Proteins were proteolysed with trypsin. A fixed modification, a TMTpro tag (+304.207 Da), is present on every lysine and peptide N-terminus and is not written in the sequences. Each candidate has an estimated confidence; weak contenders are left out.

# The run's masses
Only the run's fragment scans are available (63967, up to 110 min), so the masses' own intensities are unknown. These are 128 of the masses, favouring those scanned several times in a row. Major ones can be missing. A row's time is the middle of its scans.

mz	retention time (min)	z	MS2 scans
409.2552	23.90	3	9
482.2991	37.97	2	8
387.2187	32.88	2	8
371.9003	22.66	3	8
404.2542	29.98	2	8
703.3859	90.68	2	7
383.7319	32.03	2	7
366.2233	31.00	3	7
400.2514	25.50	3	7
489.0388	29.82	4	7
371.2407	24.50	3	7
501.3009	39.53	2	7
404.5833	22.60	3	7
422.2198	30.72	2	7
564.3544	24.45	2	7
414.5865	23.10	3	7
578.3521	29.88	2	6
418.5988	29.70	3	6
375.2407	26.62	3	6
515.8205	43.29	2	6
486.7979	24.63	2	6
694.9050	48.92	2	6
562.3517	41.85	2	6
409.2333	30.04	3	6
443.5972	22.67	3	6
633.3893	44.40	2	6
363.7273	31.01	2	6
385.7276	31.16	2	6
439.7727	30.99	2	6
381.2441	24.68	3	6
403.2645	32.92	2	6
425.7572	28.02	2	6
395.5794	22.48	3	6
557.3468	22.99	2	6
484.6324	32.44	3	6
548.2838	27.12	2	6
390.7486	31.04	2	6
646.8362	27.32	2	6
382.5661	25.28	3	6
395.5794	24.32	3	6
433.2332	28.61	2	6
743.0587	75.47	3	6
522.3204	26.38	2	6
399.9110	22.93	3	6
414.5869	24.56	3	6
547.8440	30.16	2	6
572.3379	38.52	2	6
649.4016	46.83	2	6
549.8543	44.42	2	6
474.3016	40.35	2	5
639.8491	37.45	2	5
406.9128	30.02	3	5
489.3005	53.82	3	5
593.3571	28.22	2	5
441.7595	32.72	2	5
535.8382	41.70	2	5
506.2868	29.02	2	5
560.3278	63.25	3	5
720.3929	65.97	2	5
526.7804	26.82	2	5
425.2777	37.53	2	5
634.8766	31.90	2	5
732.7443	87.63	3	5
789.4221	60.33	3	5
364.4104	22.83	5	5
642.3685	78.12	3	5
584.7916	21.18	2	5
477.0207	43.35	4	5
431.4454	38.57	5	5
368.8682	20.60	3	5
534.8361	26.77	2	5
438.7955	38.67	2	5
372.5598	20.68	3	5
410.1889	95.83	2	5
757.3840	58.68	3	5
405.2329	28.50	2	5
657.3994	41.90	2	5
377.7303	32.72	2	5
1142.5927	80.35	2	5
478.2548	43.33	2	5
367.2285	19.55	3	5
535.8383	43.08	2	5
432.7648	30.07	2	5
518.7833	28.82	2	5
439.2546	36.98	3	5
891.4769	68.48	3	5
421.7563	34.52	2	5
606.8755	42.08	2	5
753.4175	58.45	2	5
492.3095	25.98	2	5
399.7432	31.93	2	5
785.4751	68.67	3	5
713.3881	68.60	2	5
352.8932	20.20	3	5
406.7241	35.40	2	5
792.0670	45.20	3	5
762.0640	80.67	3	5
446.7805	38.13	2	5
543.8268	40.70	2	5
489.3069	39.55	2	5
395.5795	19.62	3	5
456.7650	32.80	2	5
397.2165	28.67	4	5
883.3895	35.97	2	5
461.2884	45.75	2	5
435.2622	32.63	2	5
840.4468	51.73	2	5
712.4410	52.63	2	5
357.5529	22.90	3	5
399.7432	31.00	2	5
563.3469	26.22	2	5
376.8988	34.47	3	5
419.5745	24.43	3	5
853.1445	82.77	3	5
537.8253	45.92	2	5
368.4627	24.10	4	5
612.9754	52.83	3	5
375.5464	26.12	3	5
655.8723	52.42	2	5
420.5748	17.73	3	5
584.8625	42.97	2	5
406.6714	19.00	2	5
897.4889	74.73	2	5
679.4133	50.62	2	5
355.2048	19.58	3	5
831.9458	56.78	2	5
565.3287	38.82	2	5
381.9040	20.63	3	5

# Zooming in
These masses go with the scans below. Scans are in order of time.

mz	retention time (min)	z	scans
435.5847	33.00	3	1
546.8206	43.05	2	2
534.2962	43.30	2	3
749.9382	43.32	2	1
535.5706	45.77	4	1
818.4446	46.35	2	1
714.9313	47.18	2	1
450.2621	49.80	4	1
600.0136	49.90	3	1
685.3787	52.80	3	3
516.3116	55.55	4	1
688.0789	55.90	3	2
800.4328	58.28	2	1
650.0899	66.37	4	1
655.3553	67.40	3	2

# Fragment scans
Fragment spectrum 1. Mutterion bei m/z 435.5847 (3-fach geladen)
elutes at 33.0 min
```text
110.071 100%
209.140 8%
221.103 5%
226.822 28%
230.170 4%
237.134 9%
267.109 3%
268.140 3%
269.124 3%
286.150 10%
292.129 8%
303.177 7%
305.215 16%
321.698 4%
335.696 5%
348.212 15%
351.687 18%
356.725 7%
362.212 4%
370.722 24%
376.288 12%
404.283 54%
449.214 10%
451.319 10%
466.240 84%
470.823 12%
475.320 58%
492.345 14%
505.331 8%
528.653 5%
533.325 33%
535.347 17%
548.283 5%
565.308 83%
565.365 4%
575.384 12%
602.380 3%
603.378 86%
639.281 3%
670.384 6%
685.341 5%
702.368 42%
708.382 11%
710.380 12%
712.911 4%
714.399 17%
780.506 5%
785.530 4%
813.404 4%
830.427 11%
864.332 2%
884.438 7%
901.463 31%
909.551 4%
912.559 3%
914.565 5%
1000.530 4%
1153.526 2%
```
Match: VAQHVYQR 99%
Peak assignments:
110.07,imm. H
603.38,b3
466.24,y3
565.31,y4
475.32,b2
404.28,b1
702.37,y5
901.46,y7
370.72,b4++
351.69,y5++
305.22,cleaved tag
575.38,a3
376.29,a1
830.43,y6
449.21,y3-NH3
286.15,y2-NH3
237.13,HV internal
209.14,HV-CO internal
292.13,YQ internal
303.18,y2
884.44,y7-NH3
548.28,y4-NH3
685.34,y5-NH3
813.40,y6-NH3
362.21,b4-NH3++

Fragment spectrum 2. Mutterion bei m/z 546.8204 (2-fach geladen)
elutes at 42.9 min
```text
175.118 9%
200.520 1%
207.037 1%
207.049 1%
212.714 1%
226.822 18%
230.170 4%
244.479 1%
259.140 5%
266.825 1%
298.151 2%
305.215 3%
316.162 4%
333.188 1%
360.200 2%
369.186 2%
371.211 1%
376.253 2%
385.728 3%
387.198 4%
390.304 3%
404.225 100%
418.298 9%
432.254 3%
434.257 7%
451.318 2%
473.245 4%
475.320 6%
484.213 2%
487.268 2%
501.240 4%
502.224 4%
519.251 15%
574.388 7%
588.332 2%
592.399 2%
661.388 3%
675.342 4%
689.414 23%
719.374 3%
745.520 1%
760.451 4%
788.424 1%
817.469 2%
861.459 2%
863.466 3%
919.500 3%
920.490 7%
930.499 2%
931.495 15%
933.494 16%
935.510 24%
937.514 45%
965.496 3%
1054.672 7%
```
Match: LGVN[+0.9840]AGTR 99%
Peak assignments:
404.23,y4
689.41,b4
519.25,y5
418.30,b1
175.12,y1
574.39,b3
475.32,b2
259.14,y2-NH3
501.24,y5-H2O
387.20,y4-NH3
502.22,y5-NH3
760.45,b5
675.34,y7
316.16,y3-NH3
305.22,cleaved tag
390.30,a1
817.47,b6
333.19,y3

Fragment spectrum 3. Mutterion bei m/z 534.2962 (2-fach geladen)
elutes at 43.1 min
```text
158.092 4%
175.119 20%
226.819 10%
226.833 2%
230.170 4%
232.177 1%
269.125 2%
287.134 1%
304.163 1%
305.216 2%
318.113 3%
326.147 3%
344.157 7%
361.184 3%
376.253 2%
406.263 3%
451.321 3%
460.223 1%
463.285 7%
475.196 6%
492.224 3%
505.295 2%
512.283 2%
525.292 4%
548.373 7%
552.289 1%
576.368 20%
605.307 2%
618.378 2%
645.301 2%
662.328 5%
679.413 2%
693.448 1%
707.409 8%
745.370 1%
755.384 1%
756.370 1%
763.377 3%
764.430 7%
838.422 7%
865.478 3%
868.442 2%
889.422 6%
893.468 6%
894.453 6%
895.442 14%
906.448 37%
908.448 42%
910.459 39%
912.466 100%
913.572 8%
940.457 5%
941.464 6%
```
Match: TGLMGER 99%
Peak assignments:
175.12,y1
576.37,b3
707.41,b4
764.43,b5
463.29,b2
548.37,a3
344.16,y3-NH3
893.47,b6
475.20,y4-NH3
662.33,y6
158.09,y1-NH3
525.29,prec-H2O++
492.22,y4
406.26,b1
318.11,MGE internal
361.18,y3
865.48,a6
645.30,y6-NH3
605.31,y5
679.41,a4
305.22,cleaved tag
304.16,y2
287.13,y2-NH3

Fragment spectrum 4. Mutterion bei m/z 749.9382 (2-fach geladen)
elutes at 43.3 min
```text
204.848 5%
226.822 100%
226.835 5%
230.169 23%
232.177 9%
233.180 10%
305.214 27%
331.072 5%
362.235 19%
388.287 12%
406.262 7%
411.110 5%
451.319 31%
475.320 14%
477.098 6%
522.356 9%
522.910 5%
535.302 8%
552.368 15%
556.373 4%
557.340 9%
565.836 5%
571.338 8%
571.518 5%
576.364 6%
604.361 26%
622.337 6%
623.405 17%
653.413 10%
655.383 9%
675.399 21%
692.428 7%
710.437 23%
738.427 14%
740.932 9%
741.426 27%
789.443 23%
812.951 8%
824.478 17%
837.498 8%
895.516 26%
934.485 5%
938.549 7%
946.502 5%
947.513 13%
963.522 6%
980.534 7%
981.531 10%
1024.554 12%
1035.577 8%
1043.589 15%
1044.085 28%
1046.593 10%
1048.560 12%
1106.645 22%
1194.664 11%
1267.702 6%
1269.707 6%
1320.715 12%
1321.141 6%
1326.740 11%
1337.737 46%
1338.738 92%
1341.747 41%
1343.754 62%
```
Match: GLEANGTTK 99%
Peak assignments:
451.32,y1
741.43,prec-NH3++
305.21,cleaved tag
604.36,b3
895.52,y6
789.44,b5
710.44,y4
675.40,b4
362.24,b1
824.48,y5
552.37,y2
475.32,b2
947.51,b7
1024.55,y7
1048.56,b8
653.41,y3
740.93,prec-H2O++
692.43,y4-H2O
576.36,a3

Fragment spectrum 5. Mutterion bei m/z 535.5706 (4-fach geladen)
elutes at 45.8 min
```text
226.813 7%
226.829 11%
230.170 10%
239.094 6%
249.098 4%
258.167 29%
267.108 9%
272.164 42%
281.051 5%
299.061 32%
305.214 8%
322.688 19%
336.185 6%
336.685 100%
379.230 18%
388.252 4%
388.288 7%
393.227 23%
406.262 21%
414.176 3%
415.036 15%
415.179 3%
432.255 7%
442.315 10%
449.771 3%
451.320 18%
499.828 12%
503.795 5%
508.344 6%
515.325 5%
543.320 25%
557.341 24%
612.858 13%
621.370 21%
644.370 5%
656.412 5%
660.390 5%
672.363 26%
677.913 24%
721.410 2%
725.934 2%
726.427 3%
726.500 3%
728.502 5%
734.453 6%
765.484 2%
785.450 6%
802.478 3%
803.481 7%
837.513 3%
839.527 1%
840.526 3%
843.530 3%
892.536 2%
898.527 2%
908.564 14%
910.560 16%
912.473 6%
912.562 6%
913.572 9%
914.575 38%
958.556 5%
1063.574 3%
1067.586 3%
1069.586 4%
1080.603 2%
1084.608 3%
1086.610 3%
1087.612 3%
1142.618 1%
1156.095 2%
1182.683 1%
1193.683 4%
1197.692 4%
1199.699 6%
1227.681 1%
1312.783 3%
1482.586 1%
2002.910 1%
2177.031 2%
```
Match: THEILQDDKK 99%
Peak assignments:
336.69,b3++
272.16,b2++
672.36,b3
543.32,b2
557.34,y4++
677.91,y6++
393.23,b4++
621.37,y5++
406.26,b1
451.32,y1
612.86,y5-NH3++
499.83,y3++
442.32,y2++
267.11,HE internal
305.21,cleaved tag
785.45,b4
734.45,y7++
644.37,a3
515.33,a2
249.10,HE-H2O internal
449.77,b5++
898.53,b5

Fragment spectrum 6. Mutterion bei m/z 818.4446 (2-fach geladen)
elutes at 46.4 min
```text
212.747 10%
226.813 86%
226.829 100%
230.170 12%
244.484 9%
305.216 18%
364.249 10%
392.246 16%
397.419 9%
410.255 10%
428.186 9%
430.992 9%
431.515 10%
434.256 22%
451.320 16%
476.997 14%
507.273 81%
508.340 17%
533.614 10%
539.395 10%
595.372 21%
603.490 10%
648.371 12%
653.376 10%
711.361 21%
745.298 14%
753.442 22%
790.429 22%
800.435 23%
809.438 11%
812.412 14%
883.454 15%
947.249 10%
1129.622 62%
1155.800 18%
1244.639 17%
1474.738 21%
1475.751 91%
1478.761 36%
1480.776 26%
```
Match: SN[+0.9840]GFTAGTSGK 99%
Peak assignments:
507.27,b2
1129.62,y9
753.44,y5
595.37,y3
711.36,b4
305.22,cleaved tag
1244.64,y10
508.34,y2
451.32,y1
392.25,b1
883.45,b6
812.41,b5
809.44,prec-H2O++
364.25,a1

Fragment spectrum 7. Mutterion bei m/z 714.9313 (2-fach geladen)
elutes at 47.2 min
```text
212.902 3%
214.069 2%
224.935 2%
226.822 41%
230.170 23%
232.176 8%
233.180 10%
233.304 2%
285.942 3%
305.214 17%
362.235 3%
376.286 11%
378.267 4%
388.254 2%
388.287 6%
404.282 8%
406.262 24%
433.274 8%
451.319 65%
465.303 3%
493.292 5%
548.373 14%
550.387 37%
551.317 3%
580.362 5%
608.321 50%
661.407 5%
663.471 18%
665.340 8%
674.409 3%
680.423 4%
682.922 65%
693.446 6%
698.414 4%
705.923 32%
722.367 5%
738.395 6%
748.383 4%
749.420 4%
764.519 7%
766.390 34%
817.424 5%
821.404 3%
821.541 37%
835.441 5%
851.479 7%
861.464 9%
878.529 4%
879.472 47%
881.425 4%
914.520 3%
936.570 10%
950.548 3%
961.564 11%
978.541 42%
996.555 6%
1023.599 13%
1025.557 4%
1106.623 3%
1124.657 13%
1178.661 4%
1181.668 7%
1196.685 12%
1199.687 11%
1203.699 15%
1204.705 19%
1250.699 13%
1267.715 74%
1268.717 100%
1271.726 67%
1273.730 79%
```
Match: TSDGTLVK 50%; alternatively TSDGTIVK 50%
Mass alone cannot separate the I and L versions.
Peak assignments, assuming the first:
451.32,y1
608.32,b3
879.47,b6
978.54,b7
550.39,y2
821.54,y5
766.39,b5
705.92,prec-H2O++
406.26,b1
663.47,y3
305.21,cleaved tag
1023.60,y7
936.57,y6
861.46,b6-H2O
665.34,b4
764.52,y4
851.48,a6
738.40,a5
493.29,b2
748.38,b5-H2O
378.27,a1
465.30,a2
950.55,a7

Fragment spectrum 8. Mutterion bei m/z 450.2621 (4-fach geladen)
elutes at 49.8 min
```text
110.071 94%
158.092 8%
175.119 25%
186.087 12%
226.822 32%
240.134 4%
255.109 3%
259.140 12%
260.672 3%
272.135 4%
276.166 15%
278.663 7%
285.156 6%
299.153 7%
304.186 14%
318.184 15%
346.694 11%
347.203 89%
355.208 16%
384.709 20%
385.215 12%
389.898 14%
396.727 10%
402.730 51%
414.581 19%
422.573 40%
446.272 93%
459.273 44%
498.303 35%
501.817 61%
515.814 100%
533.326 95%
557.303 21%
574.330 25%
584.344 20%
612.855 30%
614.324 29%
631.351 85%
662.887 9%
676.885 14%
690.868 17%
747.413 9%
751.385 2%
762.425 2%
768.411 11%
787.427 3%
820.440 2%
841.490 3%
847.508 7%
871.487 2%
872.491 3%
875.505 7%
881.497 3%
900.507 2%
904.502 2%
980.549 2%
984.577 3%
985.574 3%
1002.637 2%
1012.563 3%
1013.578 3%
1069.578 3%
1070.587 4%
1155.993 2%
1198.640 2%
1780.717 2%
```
Match: IDDRLIHGQVATR 99%
Peak assignments:
515.81,b6++
533.33,b2
110.07,imm. H
446.27,y4
347.20,y3
631.35,y6
402.73,b4++
459.27,b5++
422.57,y11+++
498.30,DRLI internal
612.86,b8++
614.32,y6-NH3
175.12,y1
574.33,y5
557.30,y5-NH3
384.71,y7++
584.34,b7++
690.87,y12++
276.17,y2
676.89,b9++
389.90,b7+++
259.14,y2-NH3
186.09,GQ internal
768.41,y7
158.09,y1-NH3
278.66,y5-H2O++
285.16,GQV internal
272.14,DR internal
787.43,b4-NH3
881.50,y8
900.51,b5-NH3
751.39,y7-NH3

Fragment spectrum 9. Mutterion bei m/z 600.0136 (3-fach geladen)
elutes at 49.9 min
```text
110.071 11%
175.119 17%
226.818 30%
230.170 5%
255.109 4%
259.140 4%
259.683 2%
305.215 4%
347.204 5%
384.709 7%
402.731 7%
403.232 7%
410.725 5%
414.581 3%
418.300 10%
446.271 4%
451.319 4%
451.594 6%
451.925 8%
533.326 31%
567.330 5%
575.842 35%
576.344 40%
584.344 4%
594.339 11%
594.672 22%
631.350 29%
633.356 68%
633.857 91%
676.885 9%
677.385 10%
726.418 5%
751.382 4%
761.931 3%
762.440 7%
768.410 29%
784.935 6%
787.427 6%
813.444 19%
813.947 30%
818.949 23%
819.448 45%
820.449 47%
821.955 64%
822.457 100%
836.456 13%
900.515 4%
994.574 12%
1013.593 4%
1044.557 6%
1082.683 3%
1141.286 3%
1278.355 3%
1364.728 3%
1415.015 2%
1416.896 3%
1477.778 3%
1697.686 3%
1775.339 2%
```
Same neutral mass as scan 8, in a different charge state and at about the same time. Shared peaks include scan 8's b7++, b9++, y1, y3, y4, y6, y7 and y7++.
Match: IDDRLIHGQVATR 99%
Peak assignments:
633.86,y11++ isotope
633.36,y11++
576.34,y10++ isotope
575.84,y10++
533.33,b2
768.41,y7
631.35,y6
594.67,prec-NH3+++ isotope
175.12,y1
994.57,y9
594.34,prec-NH3+++
110.07,imm. H
677.39,b9++ isotope
418.30,b1
676.89,b9++
384.71,y7++
403.23,b4++ isotope
402.73,b4++
787.43,b4-NH3
567.33,y10-NH3++
347.20,y3
726.42,b10++
584.34,b7++
900.52,b5-NH3
259.14,y2-NH3
751.38,y7-NH3
1013.59,b6-NH3
446.27,y4
305.22,cleaved tag
761.93,b11++

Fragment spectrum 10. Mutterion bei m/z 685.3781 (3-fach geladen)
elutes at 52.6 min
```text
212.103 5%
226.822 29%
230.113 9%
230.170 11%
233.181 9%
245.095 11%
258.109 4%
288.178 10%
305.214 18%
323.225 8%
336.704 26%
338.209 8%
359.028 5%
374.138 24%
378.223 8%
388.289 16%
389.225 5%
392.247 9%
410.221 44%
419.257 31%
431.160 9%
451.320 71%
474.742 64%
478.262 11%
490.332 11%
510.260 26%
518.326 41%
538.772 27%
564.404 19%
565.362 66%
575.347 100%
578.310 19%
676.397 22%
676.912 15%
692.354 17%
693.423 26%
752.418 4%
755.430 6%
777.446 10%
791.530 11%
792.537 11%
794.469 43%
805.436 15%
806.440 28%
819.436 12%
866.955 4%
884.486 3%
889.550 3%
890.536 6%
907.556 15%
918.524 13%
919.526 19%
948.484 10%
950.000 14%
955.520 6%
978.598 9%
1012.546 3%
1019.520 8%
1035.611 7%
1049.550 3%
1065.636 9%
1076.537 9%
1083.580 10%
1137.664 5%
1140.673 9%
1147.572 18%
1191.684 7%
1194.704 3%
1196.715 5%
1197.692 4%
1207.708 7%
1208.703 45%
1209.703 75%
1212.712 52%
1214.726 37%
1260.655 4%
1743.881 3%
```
Match: NVGPM[+15.9949]EAGALTQNK 99%
Peak assignments:
575.35,b3
451.32,y1
565.36,y2
794.47,y4
518.33,b2
419.26,b1
693.42,y3
374.14,PM[+15.9949]E internal
676.40,y3-NH3
305.21,cleaved tag
1147.57,b9
907.56,y5
819.44,b5
490.33,a2
1083.58,b9-CH4SO
777.45,y4-NH3
948.48,b6
431.16,GPM[+15.9949]E internal
978.60,y6
1076.54,b8
1019.52,b7
1035.61,y7
955.52,b7-CH4SO
389.23,y4-NH3++
1260.66,b10
258.11,EAG internal
889.55,y5-H2O
Probable second peptide in the scan: SADNIIK (2+, m/z 684.92): y2 564.40, b3 578.31, b4 692.35, y4 791.53, b5 805.44, b6 918.52

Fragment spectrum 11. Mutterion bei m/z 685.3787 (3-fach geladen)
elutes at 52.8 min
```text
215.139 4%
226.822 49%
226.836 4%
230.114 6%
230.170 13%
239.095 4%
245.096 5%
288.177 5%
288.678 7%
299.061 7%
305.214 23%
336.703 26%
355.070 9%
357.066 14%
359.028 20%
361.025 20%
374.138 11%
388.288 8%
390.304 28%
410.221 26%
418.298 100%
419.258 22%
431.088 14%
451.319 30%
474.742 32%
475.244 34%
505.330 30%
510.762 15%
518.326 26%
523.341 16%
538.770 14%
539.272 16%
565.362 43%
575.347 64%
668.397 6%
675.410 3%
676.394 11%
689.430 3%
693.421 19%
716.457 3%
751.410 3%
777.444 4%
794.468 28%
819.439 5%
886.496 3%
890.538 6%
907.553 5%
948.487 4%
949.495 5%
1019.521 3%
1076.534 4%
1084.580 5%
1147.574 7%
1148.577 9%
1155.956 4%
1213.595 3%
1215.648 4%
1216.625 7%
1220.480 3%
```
The same precursor as scan 10 and at about the same time. The peaks in common include that scan's b7, b8, b9, y1, y2, y3, y4 and y5.
Match: NVGPM[+15.9949]EAGALTQNK 99%
Peak assignments:
575.35,b3
565.36,y2
451.32,y1
794.47,y4
518.33,b2
305.21,cleaved tag
419.26,b1
693.42,y3
676.39,y3-NH3
374.14,PM[+15.9949]E internal
1148.58,b9 isotope
1147.57,b9
819.44,b5
907.55,y5
777.44,y4-NH3
1076.53,b8
675.41,y3-H2O
1019.52,b7

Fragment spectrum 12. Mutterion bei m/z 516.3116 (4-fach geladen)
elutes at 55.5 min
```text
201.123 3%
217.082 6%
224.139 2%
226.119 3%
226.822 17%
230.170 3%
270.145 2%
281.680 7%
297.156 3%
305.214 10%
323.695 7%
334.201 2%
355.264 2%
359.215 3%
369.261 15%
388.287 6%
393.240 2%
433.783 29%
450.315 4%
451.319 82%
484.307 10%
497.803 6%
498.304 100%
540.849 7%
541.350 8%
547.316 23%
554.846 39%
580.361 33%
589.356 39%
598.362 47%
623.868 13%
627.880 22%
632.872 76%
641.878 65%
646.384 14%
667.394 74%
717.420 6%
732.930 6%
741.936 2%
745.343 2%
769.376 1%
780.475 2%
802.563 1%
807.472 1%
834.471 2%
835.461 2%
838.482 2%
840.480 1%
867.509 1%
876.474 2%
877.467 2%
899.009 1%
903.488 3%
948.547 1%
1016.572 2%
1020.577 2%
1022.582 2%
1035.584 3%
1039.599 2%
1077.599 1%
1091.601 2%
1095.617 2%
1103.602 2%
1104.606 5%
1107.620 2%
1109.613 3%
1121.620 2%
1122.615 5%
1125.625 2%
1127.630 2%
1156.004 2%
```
Match: KEELSSISEK 99%
Peak assignments:
498.30,b3++
451.32,y1
632.87,b6-H2O++
667.39,y3
641.88,b6++
598.36,b5++
554.85,b4++
589.36,b5-H2O++
580.36,y2
433.78,b2++
369.26,b1++
305.21,cleaved tag
281.68,y2-H2O++
732.93,b8-H2O++
217.08,SE internal
201.12,LS internal
334.20,y3++
741.94,b8++
780.48,y4
867.51,y5

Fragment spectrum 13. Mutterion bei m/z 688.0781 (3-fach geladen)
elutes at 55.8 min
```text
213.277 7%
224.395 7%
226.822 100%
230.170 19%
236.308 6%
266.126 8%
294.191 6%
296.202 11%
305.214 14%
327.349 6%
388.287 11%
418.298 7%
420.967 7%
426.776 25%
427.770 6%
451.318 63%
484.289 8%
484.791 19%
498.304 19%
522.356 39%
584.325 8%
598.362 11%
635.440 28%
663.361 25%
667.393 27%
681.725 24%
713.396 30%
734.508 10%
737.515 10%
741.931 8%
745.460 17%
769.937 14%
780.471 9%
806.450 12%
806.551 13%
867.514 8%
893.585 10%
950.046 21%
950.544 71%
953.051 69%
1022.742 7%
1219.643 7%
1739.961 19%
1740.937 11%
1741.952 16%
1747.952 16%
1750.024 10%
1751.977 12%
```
The same neutral mass as scan 12, at another charge and at about the same time. Recurring here: that scan's b3++, b5++, b8++, y1, y3, y4 and y5.
Match: KEELSSISEK 99%
Peak assignments:
451.32,y1
667.39,y3
663.36,y9++
498.30,b3++
305.21,cleaved tag
806.45,b9++
598.36,b5++
737.52,b1
780.47,y4
867.51,y5
741.93,b8++

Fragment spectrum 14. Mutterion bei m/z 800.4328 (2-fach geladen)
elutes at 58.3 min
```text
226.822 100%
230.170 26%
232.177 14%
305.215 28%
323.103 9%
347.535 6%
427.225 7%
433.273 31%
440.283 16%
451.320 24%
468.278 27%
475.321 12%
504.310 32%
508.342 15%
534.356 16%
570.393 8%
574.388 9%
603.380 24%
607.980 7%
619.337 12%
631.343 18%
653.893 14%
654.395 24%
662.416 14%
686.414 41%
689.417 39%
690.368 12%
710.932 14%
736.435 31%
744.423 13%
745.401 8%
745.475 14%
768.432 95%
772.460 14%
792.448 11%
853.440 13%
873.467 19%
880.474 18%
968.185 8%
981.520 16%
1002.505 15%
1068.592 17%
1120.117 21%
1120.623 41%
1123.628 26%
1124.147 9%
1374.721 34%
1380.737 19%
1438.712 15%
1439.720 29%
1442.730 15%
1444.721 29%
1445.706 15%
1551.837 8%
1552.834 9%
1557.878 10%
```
Match: YYLEEM[+15.9949]K 90%
Peak assignments:
768.43,prec-CH4SO++
305.22,cleaved tag
468.28,b1
451.32,y1
873.47,b4
631.34,b2
1068.59,y6-CH4SO
534.36,y2-CH4SO
440.28,a1
1002.51,b5
744.42,b3
Probable second peptide in the scan: GLVDGKEITGGEEGK (3+, m/z 801.13): b2 475.32, y2 508.34, b3 574.39, b4 689.42, y6 880.47, y7 981.52

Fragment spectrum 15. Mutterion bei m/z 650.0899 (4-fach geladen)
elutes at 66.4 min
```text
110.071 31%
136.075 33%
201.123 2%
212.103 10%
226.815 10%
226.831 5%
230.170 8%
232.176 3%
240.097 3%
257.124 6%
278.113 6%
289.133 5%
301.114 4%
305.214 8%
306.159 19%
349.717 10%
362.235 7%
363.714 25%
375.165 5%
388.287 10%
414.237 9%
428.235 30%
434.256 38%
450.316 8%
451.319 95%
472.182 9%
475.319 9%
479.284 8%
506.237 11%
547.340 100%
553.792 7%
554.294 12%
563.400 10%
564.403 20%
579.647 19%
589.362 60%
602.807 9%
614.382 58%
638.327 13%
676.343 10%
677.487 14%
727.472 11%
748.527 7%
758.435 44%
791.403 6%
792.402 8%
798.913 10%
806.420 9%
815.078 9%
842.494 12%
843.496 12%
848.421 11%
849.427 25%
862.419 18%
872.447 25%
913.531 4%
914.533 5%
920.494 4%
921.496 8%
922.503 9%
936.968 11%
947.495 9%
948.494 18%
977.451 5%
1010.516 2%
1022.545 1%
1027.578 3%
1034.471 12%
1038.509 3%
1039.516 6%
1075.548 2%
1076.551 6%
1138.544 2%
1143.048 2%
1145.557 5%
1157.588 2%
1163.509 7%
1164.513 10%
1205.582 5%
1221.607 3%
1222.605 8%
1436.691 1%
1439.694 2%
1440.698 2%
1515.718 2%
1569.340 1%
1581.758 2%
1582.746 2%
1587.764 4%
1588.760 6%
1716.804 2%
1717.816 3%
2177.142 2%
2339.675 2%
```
Match: GLNHEFKEGDWAVAEMR 99%
Peak assignments:
589.36,b3
110.07,imm. H
428.24,b5++
363.71,b4++
306.16,y2
862.42,y7
1034.47,y9
506.24,y4
676.34,y6
475.32,b2
305.21,cleaved tag
362.24,b1
1163.51,y10
977.45,y8
289.13,y2-NH3
Probable second peptide in the scan: EIPNYNADLYK (3+, m/z 650.03): y1 451.32, b2 547.34, y2 614.38, b4 758.44, y4 842.49, y5 913.53, b5 921.50, y6 1027.58, b8 1221.61

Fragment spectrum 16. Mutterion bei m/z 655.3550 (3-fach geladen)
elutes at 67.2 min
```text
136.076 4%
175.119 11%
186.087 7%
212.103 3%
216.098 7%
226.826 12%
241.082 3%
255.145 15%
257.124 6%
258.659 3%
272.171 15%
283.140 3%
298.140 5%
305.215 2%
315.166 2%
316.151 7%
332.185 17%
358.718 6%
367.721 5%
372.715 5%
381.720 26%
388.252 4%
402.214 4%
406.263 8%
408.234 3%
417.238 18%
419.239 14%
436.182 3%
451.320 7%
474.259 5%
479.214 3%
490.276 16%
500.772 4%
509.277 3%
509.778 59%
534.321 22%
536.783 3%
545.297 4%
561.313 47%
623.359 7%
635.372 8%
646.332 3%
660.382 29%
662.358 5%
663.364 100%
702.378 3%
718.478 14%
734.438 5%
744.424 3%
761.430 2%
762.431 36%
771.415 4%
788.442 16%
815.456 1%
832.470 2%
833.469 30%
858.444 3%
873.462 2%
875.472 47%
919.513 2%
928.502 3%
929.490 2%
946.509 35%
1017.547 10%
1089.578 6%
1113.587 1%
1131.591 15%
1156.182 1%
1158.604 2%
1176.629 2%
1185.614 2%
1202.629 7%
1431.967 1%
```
Match: TQEVANAASQVAAFPR 99%
Peak assignments:
663.36,b3
875.47,y8
561.31,y5
762.43,b4
946.51,y9
833.47,b5
660.38,y6
534.32,b2
788.44,y7
490.28,y4
1131.59,y11
255.15,y2-NH3
272.17,y2
419.24,y3
175.12,y1
1017.55,y10
635.37,a3
406.26,b1
216.10,SQ internal
186.09,AN internal
1202.63,y12
1089.58,b8
257.12,ANA internal
734.44,a4
771.42,y7-NH3
402.21,y3-NH3
928.50,y9-H2O
744.42,b4-H2O
509.28,y10++
646.33,b3-NH3
858.44,y8-NH3
315.17,SQV internal
305.22,cleaved tag
1158.60,b9-H2O
815.46,b5-H2O
1113.59,y11-H2O

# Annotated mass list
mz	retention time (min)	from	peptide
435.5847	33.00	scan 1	VAQHVYQR
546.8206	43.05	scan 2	LGVN[+0.9840]AGTR
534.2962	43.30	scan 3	TGLMGER
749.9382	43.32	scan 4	GLEANGTTK
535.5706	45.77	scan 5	THEILQDDKK
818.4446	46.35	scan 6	SN[+0.9840]GFTAGTSGK
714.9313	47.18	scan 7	TSDGTLVK (I or L uncertain)
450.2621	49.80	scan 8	IDDRLIHGQVATR
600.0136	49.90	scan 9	IDDRLIHGQVATR
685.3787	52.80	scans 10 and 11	NVGPM[+15.9949]EAGALTQNK
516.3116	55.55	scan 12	KEELSSISEK
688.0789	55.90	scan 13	KEELSSISEK
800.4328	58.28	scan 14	YYLEEM[+15.9949]K
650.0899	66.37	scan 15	GLNHEFKEGDWAVAEMR
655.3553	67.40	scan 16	TQEVANAASQVAAFPR